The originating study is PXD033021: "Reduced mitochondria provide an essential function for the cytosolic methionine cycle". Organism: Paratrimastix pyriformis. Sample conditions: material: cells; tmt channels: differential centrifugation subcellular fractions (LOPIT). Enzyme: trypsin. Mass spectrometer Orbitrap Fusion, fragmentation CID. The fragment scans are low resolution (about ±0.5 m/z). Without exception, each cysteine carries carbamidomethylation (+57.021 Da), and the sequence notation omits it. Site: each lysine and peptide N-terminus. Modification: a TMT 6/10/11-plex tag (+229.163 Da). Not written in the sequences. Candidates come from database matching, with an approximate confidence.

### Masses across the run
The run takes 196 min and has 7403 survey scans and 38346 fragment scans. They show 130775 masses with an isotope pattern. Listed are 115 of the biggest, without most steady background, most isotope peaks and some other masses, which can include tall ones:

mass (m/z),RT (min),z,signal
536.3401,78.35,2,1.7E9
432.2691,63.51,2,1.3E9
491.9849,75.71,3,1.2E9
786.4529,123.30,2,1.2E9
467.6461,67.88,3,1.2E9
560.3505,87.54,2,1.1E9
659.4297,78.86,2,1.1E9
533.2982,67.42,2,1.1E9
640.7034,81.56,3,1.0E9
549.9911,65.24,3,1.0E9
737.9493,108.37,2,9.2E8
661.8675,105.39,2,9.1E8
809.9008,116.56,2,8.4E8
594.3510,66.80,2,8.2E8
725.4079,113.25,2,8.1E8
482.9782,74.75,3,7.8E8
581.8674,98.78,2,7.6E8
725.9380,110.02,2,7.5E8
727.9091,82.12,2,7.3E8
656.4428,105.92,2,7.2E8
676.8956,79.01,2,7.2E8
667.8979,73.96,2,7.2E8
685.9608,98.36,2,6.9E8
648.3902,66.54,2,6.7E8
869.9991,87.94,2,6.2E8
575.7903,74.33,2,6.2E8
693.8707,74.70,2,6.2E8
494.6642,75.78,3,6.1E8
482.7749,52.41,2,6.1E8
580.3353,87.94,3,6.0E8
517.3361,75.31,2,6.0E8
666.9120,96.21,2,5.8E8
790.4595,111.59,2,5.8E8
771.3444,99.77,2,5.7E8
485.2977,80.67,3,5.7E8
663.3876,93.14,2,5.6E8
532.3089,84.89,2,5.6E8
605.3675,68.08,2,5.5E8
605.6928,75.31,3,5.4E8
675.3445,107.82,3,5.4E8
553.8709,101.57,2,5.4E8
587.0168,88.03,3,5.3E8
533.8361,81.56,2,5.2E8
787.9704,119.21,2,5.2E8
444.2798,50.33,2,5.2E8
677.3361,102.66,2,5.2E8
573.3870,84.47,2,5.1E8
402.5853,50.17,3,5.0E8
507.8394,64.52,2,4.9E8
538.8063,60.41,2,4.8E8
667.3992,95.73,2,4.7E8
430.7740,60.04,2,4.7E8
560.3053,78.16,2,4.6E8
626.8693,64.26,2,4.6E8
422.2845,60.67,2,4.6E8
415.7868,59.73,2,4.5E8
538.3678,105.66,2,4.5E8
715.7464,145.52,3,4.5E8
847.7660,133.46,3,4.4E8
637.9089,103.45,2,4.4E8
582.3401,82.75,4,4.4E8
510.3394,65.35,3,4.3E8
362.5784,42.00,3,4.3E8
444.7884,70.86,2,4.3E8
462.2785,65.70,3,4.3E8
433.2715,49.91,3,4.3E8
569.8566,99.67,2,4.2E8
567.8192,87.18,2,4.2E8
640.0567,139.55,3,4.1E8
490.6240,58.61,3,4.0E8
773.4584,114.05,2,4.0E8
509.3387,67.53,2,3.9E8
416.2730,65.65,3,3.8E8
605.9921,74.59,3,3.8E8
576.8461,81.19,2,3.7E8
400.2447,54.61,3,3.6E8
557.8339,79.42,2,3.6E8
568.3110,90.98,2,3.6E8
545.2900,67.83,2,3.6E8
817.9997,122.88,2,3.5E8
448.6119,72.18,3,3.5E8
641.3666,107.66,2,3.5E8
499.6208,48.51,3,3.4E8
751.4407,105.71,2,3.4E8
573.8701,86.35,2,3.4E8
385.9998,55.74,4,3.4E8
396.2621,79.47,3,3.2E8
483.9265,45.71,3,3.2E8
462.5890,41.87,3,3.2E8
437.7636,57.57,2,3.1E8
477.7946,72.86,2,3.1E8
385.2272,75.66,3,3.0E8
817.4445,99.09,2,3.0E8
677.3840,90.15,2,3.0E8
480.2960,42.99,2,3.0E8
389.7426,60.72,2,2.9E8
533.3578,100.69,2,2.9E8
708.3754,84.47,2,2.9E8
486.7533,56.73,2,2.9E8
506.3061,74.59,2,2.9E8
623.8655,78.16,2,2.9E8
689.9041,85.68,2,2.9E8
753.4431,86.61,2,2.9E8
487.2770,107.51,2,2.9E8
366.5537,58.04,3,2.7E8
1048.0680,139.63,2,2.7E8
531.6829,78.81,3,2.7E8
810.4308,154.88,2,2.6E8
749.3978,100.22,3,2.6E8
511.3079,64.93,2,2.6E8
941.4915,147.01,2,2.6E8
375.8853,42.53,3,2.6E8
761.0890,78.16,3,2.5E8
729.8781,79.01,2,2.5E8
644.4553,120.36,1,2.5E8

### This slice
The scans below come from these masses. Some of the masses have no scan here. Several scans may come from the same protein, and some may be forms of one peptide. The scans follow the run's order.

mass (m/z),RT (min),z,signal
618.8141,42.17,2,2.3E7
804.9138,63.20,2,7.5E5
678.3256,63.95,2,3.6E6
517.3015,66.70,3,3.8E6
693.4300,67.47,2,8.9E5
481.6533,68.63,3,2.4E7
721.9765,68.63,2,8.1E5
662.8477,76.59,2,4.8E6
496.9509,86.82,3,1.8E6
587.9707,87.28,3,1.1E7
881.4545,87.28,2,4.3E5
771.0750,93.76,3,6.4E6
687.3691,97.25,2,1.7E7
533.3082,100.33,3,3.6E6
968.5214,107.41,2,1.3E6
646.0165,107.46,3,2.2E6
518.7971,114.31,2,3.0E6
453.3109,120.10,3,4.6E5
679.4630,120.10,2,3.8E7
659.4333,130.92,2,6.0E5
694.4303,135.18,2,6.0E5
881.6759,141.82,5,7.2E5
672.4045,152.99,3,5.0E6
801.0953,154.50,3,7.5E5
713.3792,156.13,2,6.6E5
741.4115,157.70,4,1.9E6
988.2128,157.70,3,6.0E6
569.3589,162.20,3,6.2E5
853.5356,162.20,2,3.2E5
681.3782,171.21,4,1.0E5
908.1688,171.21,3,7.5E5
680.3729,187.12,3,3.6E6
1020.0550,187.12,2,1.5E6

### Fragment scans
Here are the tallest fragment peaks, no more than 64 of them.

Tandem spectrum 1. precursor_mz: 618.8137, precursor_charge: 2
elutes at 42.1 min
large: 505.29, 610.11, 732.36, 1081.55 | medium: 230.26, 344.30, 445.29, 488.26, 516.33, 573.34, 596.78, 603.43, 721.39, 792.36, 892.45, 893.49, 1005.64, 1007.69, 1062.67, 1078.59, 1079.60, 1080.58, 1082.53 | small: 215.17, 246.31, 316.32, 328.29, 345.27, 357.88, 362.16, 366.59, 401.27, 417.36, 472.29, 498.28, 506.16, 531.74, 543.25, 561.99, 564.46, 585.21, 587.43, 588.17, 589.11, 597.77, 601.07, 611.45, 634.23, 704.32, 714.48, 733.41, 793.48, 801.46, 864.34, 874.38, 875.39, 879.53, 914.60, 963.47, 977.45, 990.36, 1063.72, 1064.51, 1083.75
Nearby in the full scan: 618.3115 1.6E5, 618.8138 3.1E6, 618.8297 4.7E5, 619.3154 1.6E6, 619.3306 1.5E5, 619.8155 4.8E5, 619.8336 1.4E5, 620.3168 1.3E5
Assignment: NTASECLGR (near certain, 99%)
From: Cullin-associated NEDD8-dissociated protein 1 (PAPYR_1660, A0ABQ8UUC3)
What each peak is:
ion	m/z
y2-NH3	215.17
a1	316.32
y3-NH3	328.29
b1	344.30
y3	345.27
a2	417.36
b2	445.29
a3 or y4-NH3	488.26
b3-H2O	498.28
y4	505.29
y4 13C	506.16
b3	516.33
b4	603.43
prec-H2O^2	610.11
b5-H2O	714.48
y6	721.39
b5	732.36
b5 13C	733.41
y7	792.36
y7 13C	793.48
b6-H2O	874.38
b6	892.45
y8	893.49
b7	1005.64
b8	1062.67
b8 13C	1063.72

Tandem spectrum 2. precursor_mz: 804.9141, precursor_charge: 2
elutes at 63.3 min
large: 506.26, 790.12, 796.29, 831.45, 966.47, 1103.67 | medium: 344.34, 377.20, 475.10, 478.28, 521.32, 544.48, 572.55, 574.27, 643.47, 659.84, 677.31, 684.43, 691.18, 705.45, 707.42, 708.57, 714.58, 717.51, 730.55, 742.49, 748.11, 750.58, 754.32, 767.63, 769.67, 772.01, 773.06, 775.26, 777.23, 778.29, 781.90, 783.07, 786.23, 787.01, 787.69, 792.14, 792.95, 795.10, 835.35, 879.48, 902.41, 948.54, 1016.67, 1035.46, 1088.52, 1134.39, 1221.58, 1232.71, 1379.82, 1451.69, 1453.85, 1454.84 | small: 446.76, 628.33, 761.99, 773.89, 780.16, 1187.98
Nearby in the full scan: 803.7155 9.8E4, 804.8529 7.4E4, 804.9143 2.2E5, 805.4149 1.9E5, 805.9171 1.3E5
Assignment: FESNATSPSANVR (near certain, 99%)
From: Cullin-associated NEDD8-dissociated protein 1 (PAPYR_1660, A0ABQ8UUC3)
What each peak is:
ion	m/z
b1	377.20
a2	478.28
b2	506.26
y6	643.47
b4	707.42
y7	730.55
a5	750.58
b5	778.29
prec-H2O^2	796.29
y8	831.45
b6	879.48
y9	902.41
b7-H2O	948.54
b7	966.47
y10	1016.67
y11	1103.67
b10	1221.58
y12	1232.71

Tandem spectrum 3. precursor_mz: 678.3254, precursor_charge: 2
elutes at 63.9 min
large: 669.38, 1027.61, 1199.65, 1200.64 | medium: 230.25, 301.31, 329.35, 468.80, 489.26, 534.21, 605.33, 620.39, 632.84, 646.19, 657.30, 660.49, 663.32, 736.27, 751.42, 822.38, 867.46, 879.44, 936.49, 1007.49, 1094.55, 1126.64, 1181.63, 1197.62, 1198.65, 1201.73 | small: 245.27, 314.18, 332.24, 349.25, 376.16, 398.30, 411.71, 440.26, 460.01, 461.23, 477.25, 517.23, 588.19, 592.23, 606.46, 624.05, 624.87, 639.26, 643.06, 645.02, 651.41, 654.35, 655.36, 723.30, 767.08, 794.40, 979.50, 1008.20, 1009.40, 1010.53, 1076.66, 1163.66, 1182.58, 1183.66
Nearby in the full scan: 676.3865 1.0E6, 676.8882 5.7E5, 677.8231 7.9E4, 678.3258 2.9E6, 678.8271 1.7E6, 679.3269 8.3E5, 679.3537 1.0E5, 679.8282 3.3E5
Assignment: VCMMAGGASSR (near certain, 99%)
From: Mannose-1-phosphate guanylyltransferase (PAPYR_3504, A0ABQ8URW0)
What each peak is:
ion	m/z
y5-H2O^2	230.25
a1	301.31
b1	329.35
y3-NH3	332.24
y3	349.25
a2	461.23
y5	477.25
b2	489.26
y6-NH3	517.23
y6	534.21
y7	605.33
y7 13C	606.46
b3	620.39
prec-H2O^2	669.38
a4	723.30
y8	736.27
b4	751.42
a5	794.40
b5	822.38
y9	867.46
b6	879.44
b7	936.49
a8	979.50
b8	1007.49
y10-H2O	1009.40
y10	1027.61
b9-H2O	1076.66
b9	1094.55
b10-H2O	1163.66
b10	1181.63
b10 13C	1182.58

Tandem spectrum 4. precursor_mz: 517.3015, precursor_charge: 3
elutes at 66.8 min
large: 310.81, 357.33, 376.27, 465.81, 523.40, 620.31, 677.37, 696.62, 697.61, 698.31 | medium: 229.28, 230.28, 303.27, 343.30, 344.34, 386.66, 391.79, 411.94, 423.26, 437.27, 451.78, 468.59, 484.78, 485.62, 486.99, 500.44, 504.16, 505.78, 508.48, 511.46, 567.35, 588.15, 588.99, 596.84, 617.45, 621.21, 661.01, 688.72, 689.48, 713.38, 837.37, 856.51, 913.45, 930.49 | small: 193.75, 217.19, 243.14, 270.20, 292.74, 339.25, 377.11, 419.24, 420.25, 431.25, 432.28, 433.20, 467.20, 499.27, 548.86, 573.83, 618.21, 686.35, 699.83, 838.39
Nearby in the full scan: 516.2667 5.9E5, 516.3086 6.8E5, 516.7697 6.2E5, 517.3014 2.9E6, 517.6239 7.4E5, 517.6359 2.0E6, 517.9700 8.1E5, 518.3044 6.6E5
Assignment: RVVECGPFK (near certain, 99%)
From: Cullin-associated NEDD8-dissociated protein 1 (PAPYR_1660, A0ABQ8UUC3)
What each peak is:
ion	m/z
b1^2	193.75
b2^2	243.14
b3^2	292.74
y3^2	310.81
y4^2	339.25
b4^2	357.33
y1	376.27
y1 13C	377.11
y5^2	419.24
b5^2	437.27
b6^2	465.81
prec-H2O^3	511.46
y2	523.40
b3-NH3	567.35
y8-H2O^2	573.83
b8^2	588.15
y3	620.31
y3 13C	621.21
y4	677.37
b4	713.38
y5	837.37
y5 13C	838.39
b6	930.49

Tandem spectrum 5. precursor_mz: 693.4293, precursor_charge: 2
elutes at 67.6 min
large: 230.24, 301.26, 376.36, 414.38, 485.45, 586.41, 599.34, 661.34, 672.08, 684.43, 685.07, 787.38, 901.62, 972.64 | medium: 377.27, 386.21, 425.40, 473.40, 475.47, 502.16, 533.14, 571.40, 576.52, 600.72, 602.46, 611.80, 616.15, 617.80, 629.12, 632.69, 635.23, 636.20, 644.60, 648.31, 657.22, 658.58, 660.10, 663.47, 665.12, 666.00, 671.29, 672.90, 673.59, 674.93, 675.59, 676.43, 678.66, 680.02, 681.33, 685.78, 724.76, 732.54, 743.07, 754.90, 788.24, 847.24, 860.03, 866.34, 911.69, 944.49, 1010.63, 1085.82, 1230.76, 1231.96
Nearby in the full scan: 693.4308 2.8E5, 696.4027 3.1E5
Assignment: AIANPNTVK (near certain, 99%)
From: Cullin-associated NEDD8-dissociated protein 1 (PAPYR_1660, A0ABQ8UUC3)
What each peak is:
ion	m/z
b1	301.26
y1	376.36
y1 13C	377.27
b2	414.38
y2	475.47
b3	485.45
y3	576.52
b4	599.34
prec-H2O^2	684.43
y5	787.38
y5 13C	788.24
y6	901.62
b7	911.69
y7	972.64
b8	1010.63
y8	1085.82

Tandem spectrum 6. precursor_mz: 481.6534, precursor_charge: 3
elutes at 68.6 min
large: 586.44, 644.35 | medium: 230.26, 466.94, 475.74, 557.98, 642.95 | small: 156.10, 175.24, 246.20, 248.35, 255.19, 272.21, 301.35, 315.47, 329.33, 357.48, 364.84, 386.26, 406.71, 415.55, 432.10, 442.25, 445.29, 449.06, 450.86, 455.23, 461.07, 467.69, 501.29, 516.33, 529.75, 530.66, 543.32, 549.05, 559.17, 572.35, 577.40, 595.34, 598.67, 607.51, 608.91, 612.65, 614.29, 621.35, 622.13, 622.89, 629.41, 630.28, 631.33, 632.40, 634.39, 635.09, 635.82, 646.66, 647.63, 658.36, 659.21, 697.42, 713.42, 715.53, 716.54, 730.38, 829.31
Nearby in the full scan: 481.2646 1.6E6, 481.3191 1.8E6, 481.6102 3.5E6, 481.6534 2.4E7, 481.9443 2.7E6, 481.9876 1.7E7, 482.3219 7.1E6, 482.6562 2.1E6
Assignment: VLTATVKPR (near certain, 99%)
From: Cullin-associated NEDD8-dissociated protein 1 (PAPYR_1660, A0ABQ8UUC3)
What each peak is:
ion	m/z
y2-NH3	255.19
y2	272.21
a1	301.35
b1	329.33
prec-H2O^3	475.74
y7^2	501.29
y8^2	557.98
b7^2	586.44
b4	614.29
y3	629.41
b8^2	635.09
b5	715.53
b5 13C	716.54

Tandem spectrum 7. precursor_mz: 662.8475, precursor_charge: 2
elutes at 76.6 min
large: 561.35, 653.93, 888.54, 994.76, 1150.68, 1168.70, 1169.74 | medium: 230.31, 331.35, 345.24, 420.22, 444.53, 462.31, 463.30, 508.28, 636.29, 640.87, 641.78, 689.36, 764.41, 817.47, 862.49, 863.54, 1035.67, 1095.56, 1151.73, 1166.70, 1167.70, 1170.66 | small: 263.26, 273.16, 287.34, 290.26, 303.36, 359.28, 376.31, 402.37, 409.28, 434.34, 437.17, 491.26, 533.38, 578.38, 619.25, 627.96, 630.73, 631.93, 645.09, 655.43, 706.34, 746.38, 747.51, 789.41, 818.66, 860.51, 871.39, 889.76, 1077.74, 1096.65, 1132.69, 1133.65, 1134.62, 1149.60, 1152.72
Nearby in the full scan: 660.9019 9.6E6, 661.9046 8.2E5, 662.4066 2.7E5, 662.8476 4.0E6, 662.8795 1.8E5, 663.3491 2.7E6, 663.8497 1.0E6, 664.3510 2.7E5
Assignment: TMVQQAFDR (near certain, 99%)
From: Mannose-1-phosphate guanylyltransferase (PAPYR_3504, A0ABQ8URW0)
What each peak is:
ion	m/z
y2-NH3	273.16
y2	290.26
a1	303.36
b1	331.35
y3-NH3	420.22
a2	434.34
y3	437.17
b2	462.31
y4-NH3	491.26
y4	508.28
a3	533.38
b3	561.35
y5-NH3	619.25
y5	636.29
prec-H2O^2	653.93
b4	689.36
y6-H2O	746.38
y6-NH3	747.51
y6	764.41
b5	817.47
b5 13C	818.66
a6	860.51
y7	863.54
b6-NH3	871.39
b6	888.54
y8	994.76
b7	1035.67
b8-H2O	1132.69
b8	1150.68
b8 13C	1151.73

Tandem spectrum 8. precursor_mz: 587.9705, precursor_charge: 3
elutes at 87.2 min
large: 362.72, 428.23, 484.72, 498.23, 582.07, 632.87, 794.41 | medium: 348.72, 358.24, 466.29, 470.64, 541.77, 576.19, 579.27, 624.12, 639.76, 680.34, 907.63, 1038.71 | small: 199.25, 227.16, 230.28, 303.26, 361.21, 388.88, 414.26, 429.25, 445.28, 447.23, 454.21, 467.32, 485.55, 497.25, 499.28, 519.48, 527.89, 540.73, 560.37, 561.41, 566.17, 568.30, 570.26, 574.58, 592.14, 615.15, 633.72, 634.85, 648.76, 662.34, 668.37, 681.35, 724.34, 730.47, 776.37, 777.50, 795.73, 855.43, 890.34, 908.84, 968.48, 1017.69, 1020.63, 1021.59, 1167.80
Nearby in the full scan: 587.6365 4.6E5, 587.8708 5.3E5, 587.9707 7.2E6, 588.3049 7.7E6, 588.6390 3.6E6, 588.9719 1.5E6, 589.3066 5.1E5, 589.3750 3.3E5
Assignment: MHPEMLNTLYQR (near certain, 99%)
From: Cullin-associated NEDD8-dissociated protein 1 (PAPYR_1660, A0ABQ8UUC3)
What each peak is:
ion	m/z
y2	303.26
b1	361.21
b4^2	362.72
b5^2	428.23
y7-H2O^2	445.28
y3	466.29
y3 13C	467.32
b6^2	484.72
b2	498.23
b2 13C	499.28
b7^2	541.77
y4	579.27
prec-H2O^3	582.07
y10^2	632.87
b9-H2O^2	639.76
b9^2	648.76
y5	680.34
y5 13C	681.35
b4	724.34
b10^2	730.47
y6-H2O	776.37
y6 or b11^2	794.41
b5	855.43
y7	907.63
b6	968.48
y8	1038.71

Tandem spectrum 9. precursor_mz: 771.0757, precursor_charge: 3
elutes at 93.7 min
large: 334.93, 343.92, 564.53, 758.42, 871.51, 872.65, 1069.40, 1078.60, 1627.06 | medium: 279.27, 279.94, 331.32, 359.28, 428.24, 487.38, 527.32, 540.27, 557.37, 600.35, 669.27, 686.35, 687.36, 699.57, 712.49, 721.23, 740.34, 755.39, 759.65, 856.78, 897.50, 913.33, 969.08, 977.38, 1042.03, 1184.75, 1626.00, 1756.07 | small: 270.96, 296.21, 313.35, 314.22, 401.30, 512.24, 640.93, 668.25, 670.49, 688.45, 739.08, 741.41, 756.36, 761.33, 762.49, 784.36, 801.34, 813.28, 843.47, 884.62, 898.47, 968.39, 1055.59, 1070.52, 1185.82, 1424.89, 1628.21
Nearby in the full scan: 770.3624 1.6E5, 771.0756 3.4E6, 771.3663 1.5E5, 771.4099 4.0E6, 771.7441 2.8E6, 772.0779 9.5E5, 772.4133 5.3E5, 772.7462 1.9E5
Assignment: EQLSALPSENVLDEPERR (near certain, 99%)
From: Mannose-1-phosphate guanylyltransferase (PAPYR_3504, A0ABQ8URW0)
What each peak is:
ion	m/z
y4^2	279.27
y2-H2O	313.35
y2-NH3	314.22
y2	331.32
y5^2	343.92
b1	359.28
y6^2	401.30
b2	487.38
y4-NH3	540.27
y4	557.37
y9^2	564.53
b3	600.35
b10-H2O^2	640.93
y5-NH3 or b4-H2O	669.27
y5	686.35
b4	687.36
b4 13C	688.45
b11^2	699.57
y12^2	721.23
b5-H2O	740.34
b5	758.42
y6-NH3	784.36
y6	801.34
a6	843.47
y15^2	856.78
b6	871.51
b6 13C	872.65
y7-NH3	897.50
y7-NH3 13C	898.47
y16^2	913.33
y17^2	977.38
b8	1055.59
b17^2	1069.40
b9	1184.75
b9 13C	1185.82
b13	1626.00

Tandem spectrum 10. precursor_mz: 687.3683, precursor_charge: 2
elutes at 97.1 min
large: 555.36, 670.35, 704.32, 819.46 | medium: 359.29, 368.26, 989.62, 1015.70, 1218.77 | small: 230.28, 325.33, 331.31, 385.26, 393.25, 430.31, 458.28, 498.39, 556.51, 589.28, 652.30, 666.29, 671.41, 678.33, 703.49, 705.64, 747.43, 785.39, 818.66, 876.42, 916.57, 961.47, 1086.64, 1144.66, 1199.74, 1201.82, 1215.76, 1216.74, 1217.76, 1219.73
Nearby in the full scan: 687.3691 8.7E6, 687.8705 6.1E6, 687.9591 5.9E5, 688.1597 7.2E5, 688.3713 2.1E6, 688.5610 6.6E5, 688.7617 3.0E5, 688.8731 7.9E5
Assignment: EVMDDGLPLR (near certain, 99%)
From: Cullin-associated NEDD8-dissociated protein 1 (PAPYR_1660, A0ABQ8UUC3)
What each peak is:
ion	m/z
a1	331.31
b1	359.29
y3-NH3	368.26
y3	385.26
a2	430.31
b2	458.28
y4	498.39
y5	555.36
y5 13C	556.51
b3	589.28
y6	670.35
y6 13C	671.41
prec-H2O^2	678.33
b4	704.32
y7	785.39
b5	819.46
b6	876.42
y8	916.57
a7	961.47
b7	989.62
y9	1015.70
b8	1086.64
b9	1199.74

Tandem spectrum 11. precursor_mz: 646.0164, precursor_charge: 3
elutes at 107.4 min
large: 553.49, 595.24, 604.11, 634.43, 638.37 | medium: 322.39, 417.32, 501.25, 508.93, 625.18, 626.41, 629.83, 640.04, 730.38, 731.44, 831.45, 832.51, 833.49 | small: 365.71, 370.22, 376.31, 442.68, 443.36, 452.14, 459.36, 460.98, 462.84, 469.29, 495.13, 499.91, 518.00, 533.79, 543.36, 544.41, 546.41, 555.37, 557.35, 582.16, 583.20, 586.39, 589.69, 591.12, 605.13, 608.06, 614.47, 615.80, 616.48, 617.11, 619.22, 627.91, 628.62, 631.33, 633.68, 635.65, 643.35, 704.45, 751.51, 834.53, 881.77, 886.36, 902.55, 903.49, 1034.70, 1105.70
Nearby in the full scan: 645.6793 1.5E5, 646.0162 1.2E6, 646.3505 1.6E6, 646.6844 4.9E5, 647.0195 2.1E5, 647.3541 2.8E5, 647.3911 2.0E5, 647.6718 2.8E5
Compared with scan 2, the neutral mass is about 327.21 Da heavier. Recurring here: scan 2's y6, y7 and y8. Shifted by that mass: that scan's b1 to 704.45 (b4 here), b4 to 1034.70 (b7 here), b5 to 1105.70 (b8 here).
Assignment: LTLFESNATSPSANVR (near certain, 99%)
From: Cullin-associated NEDD8-dissociated protein 1 (PAPYR_1660, A0ABQ8UUC3)
What each peak is:
ion	m/z
y6^2	322.39
y3-H2O	370.22
b5^2	417.32
y4	459.36
y10^2	508.93
y5	546.41
b8^2	553.49
b3	557.35
b9^2	604.11
b10-H2O^2	638.37
prec-H2O^3	640.04
y6	643.35
b4	704.45
y7	730.38
y7 13C	731.44
y8	831.45
y8 13C	832.51
b7	1034.70
b8	1105.70

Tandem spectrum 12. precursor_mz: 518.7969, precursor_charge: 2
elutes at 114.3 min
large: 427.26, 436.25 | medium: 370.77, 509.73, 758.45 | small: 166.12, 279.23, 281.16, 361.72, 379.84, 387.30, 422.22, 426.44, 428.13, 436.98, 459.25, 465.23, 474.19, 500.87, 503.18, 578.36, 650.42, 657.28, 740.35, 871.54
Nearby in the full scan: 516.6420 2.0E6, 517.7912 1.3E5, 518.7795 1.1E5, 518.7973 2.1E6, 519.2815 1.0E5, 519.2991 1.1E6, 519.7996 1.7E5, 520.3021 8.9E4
Assignment: ASAPTTLF (near certain, 99%)
From: Cullin-associated NEDD8-dissociated protein 1 (PAPYR_1660, A0ABQ8UUC3)
What each peak is:
ion	m/z
y1	166.12
y2	279.23
b3	459.25
prec-H2O^2	509.73
y5	578.36
b5	657.28
b6-H2O	740.35
b6	758.45
b7	871.54

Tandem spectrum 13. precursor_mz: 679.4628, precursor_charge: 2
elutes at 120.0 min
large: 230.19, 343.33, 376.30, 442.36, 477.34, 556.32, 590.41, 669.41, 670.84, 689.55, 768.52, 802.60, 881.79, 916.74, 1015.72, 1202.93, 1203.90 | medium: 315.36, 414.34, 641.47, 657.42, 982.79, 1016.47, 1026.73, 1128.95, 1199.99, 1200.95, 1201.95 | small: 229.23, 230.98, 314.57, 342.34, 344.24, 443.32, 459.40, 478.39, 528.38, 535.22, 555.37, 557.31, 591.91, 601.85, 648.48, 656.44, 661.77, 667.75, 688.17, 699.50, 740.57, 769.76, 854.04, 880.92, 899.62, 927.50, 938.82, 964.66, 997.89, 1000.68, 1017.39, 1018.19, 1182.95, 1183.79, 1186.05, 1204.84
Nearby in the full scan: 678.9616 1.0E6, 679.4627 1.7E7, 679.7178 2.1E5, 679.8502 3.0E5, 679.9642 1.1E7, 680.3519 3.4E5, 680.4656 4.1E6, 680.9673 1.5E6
Assignment: IVNIVLTK (near certain, 99%)
From: Cullin-associated NEDD8-dissociated protein 1 (PAPYR_1660, A0ABQ8UUC3)
What each peak is:
ion	m/z
a1	315.36
b1	343.33
y1	376.30
a2	414.34
b2	442.36
b2 13C	443.32
y2-H2O	459.40
y2	477.34
y2 13C	478.39
a3	528.38
b3	556.32
b3 13C	557.31
y3	590.41
a4	641.47
b4	669.41
prec-H2O^2	670.84
y4	689.55
a5	740.57
b5	768.52
y5	802.60
b6	881.79
y6-NH3	899.62
y6	916.74
b7-H2O	964.66
b7	982.79
y7	1015.72

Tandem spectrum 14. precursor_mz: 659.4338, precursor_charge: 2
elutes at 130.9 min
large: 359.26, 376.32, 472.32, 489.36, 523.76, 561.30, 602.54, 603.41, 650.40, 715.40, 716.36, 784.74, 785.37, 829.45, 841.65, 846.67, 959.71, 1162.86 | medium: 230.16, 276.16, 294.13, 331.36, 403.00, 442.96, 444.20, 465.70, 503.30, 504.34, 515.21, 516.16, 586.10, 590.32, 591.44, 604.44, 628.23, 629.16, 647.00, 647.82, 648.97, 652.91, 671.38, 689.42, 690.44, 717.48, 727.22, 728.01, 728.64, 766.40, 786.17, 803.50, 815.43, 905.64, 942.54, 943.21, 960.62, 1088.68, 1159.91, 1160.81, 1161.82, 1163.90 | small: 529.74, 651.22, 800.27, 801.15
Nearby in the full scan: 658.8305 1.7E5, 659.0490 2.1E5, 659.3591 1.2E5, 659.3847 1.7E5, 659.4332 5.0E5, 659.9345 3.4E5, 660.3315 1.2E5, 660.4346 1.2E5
Assignment: ELMLLIK (near certain, 99%)
From: Cullin-associated NEDD8-dissociated protein 1 (PAPYR_1660, A0ABQ8UUC3)
What each peak is:
ion	m/z
a1	331.36
b1	359.26
y1	376.32
b2	472.32
y2	489.36
y3	602.54
prec-H2O^2	650.40
y4	715.40
b4	716.36
b4 13C	717.48
b5	829.45
y5	846.67
b6	942.54
y6	959.71
y6 13C	960.62

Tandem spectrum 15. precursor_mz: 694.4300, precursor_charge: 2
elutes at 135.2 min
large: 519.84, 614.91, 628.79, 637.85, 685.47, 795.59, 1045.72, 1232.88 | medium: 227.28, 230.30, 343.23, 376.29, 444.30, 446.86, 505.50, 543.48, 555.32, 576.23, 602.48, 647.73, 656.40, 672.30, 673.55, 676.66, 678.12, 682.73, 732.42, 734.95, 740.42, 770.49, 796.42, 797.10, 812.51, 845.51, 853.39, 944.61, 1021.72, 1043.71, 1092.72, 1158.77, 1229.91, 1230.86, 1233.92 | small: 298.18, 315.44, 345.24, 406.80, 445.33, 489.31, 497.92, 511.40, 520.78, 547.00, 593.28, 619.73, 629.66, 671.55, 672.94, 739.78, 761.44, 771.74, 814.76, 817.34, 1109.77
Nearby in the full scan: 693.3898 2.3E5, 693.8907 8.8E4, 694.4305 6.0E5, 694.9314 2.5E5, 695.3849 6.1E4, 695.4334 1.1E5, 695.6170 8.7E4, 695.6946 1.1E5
Assignment: LTVLRPEAFL (near certain, 99%)
From: Cullin-associated NEDD8-dissociated protein 1 (PAPYR_1660, A0ABQ8UUC3)
What each peak is:
ion	m/z
b1	343.23
b5^2	406.80
b2	444.30
b7^2	519.84
b3	543.48
b8^2	555.32
y5	576.23
b9^2	628.79
b4	656.40
prec-H2O^2	685.47
y6	732.42
b5-NH3	795.59
b5-NH3 13C	796.42
b5	812.51
y7	845.51
y8	944.61
y9	1045.72
b8-NH3	1092.72
b8	1109.77

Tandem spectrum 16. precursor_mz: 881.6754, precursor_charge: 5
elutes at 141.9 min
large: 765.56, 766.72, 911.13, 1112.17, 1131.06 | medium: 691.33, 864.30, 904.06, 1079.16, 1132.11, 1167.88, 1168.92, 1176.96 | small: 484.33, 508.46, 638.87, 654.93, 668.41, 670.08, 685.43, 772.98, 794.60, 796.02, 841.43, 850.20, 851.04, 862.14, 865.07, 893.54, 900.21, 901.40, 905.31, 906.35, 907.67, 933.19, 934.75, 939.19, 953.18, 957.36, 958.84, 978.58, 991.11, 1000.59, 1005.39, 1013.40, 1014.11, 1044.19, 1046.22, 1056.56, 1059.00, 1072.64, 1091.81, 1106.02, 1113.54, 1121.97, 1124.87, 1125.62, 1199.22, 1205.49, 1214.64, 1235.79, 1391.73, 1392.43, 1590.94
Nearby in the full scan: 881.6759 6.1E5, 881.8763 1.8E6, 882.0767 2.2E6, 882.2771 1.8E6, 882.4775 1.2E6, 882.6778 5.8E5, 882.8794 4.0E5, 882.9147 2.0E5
Assignment: EWTGFGAINADQAHPLAPLDGTRPEYPVVGHLPALPLVR (near certain, 99%)
From: Mannose-1-phosphate guanylyltransferase (PAPYR_3504, A0ABQ8URW0)
What each peak is:
ion	m/z
y4	484.33
y6	668.41
y19^3	691.33
y7	765.56
y7 13C	766.72
b14^2	864.30
b15-H2O^2	904.06
b7	978.58
y10	1072.64
b30^3	1131.06
b20^2	1167.88
b9	1205.49
b11	1391.73
b13	1590.94

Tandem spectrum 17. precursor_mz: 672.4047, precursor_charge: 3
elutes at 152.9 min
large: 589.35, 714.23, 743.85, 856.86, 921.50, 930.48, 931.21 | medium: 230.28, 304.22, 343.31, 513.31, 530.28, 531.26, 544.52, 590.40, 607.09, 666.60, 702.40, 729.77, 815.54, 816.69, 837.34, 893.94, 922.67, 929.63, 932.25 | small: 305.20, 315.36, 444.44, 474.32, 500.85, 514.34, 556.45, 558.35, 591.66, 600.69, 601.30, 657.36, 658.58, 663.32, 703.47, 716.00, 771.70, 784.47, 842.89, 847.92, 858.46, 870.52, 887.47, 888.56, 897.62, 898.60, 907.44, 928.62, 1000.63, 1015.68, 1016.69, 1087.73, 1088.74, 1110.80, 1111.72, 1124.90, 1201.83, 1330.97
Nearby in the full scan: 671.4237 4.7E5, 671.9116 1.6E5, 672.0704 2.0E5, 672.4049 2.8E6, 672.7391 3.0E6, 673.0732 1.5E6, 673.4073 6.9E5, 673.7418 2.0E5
Assignment: LMDLLLSLKPEER (near certain, 99%)
From: Cullin-associated NEDD8-dissociated protein 1 (PAPYR_1660, A0ABQ8UUC3)
What each peak is:
ion	m/z
y2	304.22
a1	315.36
b1	343.31
y5^2	444.44
b2	474.32
y6^2	500.85
y4-NH3	513.31
y4-NH3 13C	514.34
y4	530.28
y4 13C	531.26
y7^2	544.52
b3	589.35
b3 13C	590.40
y9^2	657.36
prec-H2O^3	666.60
b4	702.40
b4 13C	703.47
y10^2	714.23
b9^2	743.85
y11^2	771.70
b5	815.54
b5 13C	816.69
y12^2	837.34
b11^2	856.86
y5-NH3	870.52
y5	887.47
b12^2	921.50
b6	928.62
y6	1000.63
b7	1015.68
y7	1087.73
y7 13C	1088.74
b8-H2O	1110.80

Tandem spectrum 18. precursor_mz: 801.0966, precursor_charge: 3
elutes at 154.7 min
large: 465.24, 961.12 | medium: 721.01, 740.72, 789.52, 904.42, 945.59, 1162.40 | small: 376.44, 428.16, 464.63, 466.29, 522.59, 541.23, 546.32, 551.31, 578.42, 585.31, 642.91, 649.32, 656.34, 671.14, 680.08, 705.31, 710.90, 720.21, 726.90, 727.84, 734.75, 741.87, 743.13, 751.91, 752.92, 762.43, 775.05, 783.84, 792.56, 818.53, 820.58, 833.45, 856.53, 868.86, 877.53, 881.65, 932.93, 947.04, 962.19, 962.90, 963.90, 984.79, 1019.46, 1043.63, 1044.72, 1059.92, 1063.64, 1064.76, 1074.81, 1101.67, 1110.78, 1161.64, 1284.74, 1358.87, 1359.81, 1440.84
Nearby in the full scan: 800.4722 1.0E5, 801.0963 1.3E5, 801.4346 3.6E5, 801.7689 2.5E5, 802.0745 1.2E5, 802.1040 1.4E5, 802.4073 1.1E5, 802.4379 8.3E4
Assignment: unknown

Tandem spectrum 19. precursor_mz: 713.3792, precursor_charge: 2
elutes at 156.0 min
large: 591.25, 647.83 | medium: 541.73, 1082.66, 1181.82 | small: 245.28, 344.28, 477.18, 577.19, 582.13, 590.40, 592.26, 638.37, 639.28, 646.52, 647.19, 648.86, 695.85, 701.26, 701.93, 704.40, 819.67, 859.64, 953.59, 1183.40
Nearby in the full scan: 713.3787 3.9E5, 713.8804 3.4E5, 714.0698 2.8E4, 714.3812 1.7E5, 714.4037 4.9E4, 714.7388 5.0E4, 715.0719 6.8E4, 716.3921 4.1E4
Assignment: ATYDCLEVLL (very likely, 90%)
From: Cullin-associated NEDD8-dissociated protein 1 (PAPYR_1660, A0ABQ8UUC3)
What each peak is:
ion	m/z
y2	245.28
prec-H2O^2	704.40
b6	953.59
b7	1082.66
b8	1181.82

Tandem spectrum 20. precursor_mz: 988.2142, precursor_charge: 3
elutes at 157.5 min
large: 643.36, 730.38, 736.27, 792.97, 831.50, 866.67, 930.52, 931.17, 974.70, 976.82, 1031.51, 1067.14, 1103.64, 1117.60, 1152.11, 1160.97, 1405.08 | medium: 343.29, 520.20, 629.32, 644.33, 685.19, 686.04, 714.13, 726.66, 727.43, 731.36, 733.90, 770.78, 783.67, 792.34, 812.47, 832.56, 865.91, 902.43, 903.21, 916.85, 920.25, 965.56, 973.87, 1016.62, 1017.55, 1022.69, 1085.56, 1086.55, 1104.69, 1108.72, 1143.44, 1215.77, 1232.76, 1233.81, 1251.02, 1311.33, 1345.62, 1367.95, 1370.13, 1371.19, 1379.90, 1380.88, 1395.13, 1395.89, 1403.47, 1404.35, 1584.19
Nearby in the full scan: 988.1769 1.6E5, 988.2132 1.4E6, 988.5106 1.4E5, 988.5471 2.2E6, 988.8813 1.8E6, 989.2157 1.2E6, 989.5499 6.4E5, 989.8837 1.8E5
Relative to scan 11, this peptide measures about 1026.59 Da heavier. Shared peaks include that scan's y6, y7 and y8. Shifted by that mass, divided by the ion's charge: scan 11's b3 to 1584.19 (b12 here), b5^2 to 930.52 (b14^2 here), b9^2 to 1117.60 (b18^2 here).
Assignment: LTVLRPEAFLTLFESNATSPSANVR (near certain, 99%)
From: Cullin-associated NEDD8-dissociated protein 1 (PAPYR_1660, A0ABQ8UUC3)
What each peak is:
ion	m/z
b1	343.29
b7^2	520.20
b9^2	629.32
y6	643.36
y6 13C	644.33
y7	730.38
y7 13C	731.36
b11^2	736.27
b12-H2O^2	783.67
b12^2	792.97
b5	812.47
y8	831.50
y8 13C	832.56
b13^2	865.91
y9	902.43
b14^2	930.52
y10	1016.62
y10 13C	1017.55
b16^2	1031.51
y11-H2O	1085.56
y11	1103.64
y11 13C	1104.69
b18^2	1117.60
b19^2	1160.97
y12	1232.76
y12 13C	1233.81
b23^2	1345.62
y13	1379.90
y13 13C	1380.88
b24^2	1395.13
b12	1584.19

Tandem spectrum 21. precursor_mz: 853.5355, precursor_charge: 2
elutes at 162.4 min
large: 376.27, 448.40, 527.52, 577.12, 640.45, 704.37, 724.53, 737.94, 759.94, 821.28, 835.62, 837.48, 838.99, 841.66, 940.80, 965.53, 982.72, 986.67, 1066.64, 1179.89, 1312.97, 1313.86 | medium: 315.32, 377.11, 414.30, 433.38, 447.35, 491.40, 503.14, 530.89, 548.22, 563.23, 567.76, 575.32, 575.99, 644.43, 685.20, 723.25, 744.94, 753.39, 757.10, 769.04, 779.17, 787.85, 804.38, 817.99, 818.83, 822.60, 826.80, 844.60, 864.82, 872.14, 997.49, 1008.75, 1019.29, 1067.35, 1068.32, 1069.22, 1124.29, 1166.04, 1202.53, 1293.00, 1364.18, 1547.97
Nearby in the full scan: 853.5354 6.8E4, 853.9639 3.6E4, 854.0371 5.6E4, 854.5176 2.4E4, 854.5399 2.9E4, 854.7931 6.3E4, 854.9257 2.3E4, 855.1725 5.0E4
Assignment: LALLTQLFGSGK (near certain, 99%)
From: Uncharacterized protein (PAPYR_8634, A0ABQ8UA62)
What each peak is:
ion	m/z
a1	315.32
y1	376.27
b2	414.30
y2	433.38
b3	527.52
y4	577.12
b4	640.45
y5	724.53
y6	837.48
prec-H2O^2	844.60
y7	965.53
b7	982.72
y8	1066.64
y9	1179.89
y10	1293.00

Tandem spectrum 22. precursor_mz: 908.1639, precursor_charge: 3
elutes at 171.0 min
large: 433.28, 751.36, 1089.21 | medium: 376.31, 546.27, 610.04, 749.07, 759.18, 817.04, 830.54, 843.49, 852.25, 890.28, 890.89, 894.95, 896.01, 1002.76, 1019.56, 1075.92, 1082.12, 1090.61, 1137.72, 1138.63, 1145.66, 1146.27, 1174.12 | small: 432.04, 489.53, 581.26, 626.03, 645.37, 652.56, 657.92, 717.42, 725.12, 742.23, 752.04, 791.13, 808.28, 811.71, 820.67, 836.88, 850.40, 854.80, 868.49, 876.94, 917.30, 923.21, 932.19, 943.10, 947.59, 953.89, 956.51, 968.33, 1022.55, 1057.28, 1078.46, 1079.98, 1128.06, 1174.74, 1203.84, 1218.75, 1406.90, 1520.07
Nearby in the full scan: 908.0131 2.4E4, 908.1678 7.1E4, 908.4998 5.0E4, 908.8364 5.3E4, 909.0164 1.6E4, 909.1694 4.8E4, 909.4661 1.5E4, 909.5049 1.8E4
Assignment: GSTGSVGAMQLSTILAEMNVLGK (near certain, 99%)
From: TOG domain-containing protein (PAPYR_4456, A0ABQ8UMK6)
What each peak is:
ion	m/z
y1	376.31
y2	433.28
y3	546.27
b11^2	610.04
y4	645.37
b14-H2O^2	751.36
y5	759.18
b15^2	817.04
b16-H2O^2	843.49
b16^2	852.25
y6	890.28
y7	1019.56
b20^2	1089.21
y8	1090.61
b21^2	1145.66
b22^2	1174.12
y9	1203.84

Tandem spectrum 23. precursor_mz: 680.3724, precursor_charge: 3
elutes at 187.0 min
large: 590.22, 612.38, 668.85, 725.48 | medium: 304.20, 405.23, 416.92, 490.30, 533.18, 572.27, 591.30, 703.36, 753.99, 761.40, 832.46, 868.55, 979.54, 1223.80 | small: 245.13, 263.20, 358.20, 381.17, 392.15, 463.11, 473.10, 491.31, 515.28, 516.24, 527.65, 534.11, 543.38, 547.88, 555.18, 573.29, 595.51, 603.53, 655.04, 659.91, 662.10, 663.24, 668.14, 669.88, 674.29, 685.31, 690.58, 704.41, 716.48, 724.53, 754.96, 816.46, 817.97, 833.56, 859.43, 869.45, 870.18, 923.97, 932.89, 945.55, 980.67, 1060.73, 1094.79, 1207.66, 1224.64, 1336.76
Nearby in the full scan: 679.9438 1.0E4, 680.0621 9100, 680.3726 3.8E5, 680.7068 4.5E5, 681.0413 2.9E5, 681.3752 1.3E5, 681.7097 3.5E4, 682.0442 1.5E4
Assignment: LSIFAAFDELLGQTER (near certain, 99%)
From: Cullin-associated NEDD8-dissociated protein 1 (PAPYR_1660, A0ABQ8UUC3)
What each peak is:
ion	m/z
y2	304.20
y3	405.23
b6^2	416.92
b7^2	490.30
y4	533.18
y4 13C	534.11
b3	543.38
b8^2	547.88
y5-H2O	572.27
y5	590.22
y5 13C	591.30
b9^2	612.38
b10-H2O^2	659.91
b10^2	668.85
y6-H2O	685.31
y6	703.36
y6 13C	704.41
b11-H2O^2	716.48
b11^2	725.48
b12^2	753.99
b5	761.40
y7	816.46
b13^2	817.97
b6	832.46
b6 13C	833.56
b14-H2O^2	859.43
b14^2	868.55
b15-H2O^2	923.97
y8	945.55
b7	979.54
b7 13C	980.67
y10	1207.66
b9	1223.80
b9 13C	1224.64
b10	1336.76

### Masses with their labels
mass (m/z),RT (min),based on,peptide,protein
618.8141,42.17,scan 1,NTASECLGR,Cullin-associated NEDD8-dissociated protein 1 (A0ABQ8UUC3)
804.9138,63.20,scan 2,FESNATSPSANVR,Cullin-associated NEDD8-dissociated protein 1 (A0ABQ8UUC3)
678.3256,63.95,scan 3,VCMMAGGASSR,Mannose-1-phosphate guanylyltransferase (A0ABQ8URW0)
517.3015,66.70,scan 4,RVVECGPFK,Cullin-associated NEDD8-dissociated protein 1 (A0ABQ8UUC3)
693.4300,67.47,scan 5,AIANPNTVK,Cullin-associated NEDD8-dissociated protein 1 (A0ABQ8UUC3)
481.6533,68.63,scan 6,VLTATVKPR,Cullin-associated NEDD8-dissociated protein 1 (A0ABQ8UUC3)
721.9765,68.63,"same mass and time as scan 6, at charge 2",VLTATVKPR,Cullin-associated NEDD8-dissociated protein 1 (A0ABQ8UUC3)
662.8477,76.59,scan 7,TMVQQAFDR,Mannose-1-phosphate guanylyltransferase (A0ABQ8URW0)
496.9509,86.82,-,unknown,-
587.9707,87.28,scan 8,MHPEMLNTLYQR,Cullin-associated NEDD8-dissociated protein 1 (A0ABQ8UUC3)
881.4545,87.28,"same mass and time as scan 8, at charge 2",MHPEMLNTLYQR,Cullin-associated NEDD8-dissociated protein 1 (A0ABQ8UUC3)
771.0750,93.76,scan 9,EQLSALPSENVLDEPERR,Mannose-1-phosphate guanylyltransferase (A0ABQ8URW0)
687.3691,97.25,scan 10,EVMDDGLPLR,Cullin-associated NEDD8-dissociated protein 1 (A0ABQ8UUC3)
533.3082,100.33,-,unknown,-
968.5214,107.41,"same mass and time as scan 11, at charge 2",LTLFESNATSPSANVR,Cullin-associated NEDD8-dissociated protein 1 (A0ABQ8UUC3)
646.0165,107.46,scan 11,LTLFESNATSPSANVR,Cullin-associated NEDD8-dissociated protein 1 (A0ABQ8UUC3)
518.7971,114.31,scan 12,ASAPTTLF,Cullin-associated NEDD8-dissociated protein 1 (A0ABQ8UUC3)
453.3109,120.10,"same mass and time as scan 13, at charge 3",IVNIVLTK,Cullin-associated NEDD8-dissociated protein 1 (A0ABQ8UUC3)
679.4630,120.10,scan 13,IVNIVLTK,Cullin-associated NEDD8-dissociated protein 1 (A0ABQ8UUC3)
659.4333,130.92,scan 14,ELMLLIK,Cullin-associated NEDD8-dissociated protein 1 (A0ABQ8UUC3)
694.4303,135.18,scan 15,LTVLRPEAFL,Cullin-associated NEDD8-dissociated protein 1 (A0ABQ8UUC3)
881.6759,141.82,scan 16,EWTGFGAINADQAHPLAPLDGTRPEYPVVGHLPALPLVR,Mannose-1-phosphate guanylyltransferase (A0ABQ8URW0)
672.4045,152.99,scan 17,LMDLLLSLKPEER,Cullin-associated NEDD8-dissociated protein 1 (A0ABQ8UUC3)
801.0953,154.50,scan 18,unknown,-
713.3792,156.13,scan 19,ATYDCLEVLL,Cullin-associated NEDD8-dissociated protein 1 (A0ABQ8UUC3)
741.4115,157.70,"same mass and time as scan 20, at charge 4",LTVLRPEAFLTLFESNATSPSANVR,Cullin-associated NEDD8-dissociated protein 1 (A0ABQ8UUC3)
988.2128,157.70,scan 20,LTVLRPEAFLTLFESNATSPSANVR,Cullin-associated NEDD8-dissociated protein 1 (A0ABQ8UUC3)
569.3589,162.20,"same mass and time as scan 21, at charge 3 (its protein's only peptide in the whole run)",LALLTQLFGSGK,Uncharacterized protein (A0ABQ8UA62) (rests on one peptide)
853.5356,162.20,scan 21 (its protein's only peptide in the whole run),LALLTQLFGSGK,Uncharacterized protein (A0ABQ8UA62) (rests on one peptide)
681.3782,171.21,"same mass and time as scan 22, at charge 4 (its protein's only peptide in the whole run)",GSTGSVGAMQLSTILAEMNVLGK,TOG domain-containing protein (A0ABQ8UMK6) (rests on one peptide)
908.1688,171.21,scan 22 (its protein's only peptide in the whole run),GSTGSVGAMQLSTILAEMNVLGK,TOG domain-containing protein (A0ABQ8UMK6) (rests on one peptide)
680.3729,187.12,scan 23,LSIFAAFDELLGQTER,Cullin-associated NEDD8-dissociated protein 1 (A0ABQ8UUC3)
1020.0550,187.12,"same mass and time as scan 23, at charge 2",LSIFAAFDELLGQTER,Cullin-associated NEDD8-dissociated protein 1 (A0ABQ8UUC3)

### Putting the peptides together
- Scans 1, 2, 4, 5, 6, 8, 10, 11, 12, 13, 14, 15, 17, 19, 20 and 23: 16 peptides of Cullin-associated NEDD8-dissociated protein 1 (PAPYR_1660, A0ABQ8UUC3). These scans cover residues 53-60, 96-108, 361-372, 390-405, 894-901, 1020-1053, 1096-1102, 1135-1153, 1155-1164, 1230-1238 and 1278-1286 of its 1309 residues.
- Scans 3, 7, 9 and 16: 4 peptides of Mannose-1-phosphate guanylyltransferase (PAPYR_3504, A0ABQ8URW0). These scans cover residues 8-18, 35-43, 92-109 and 180-218 of its 482 residues.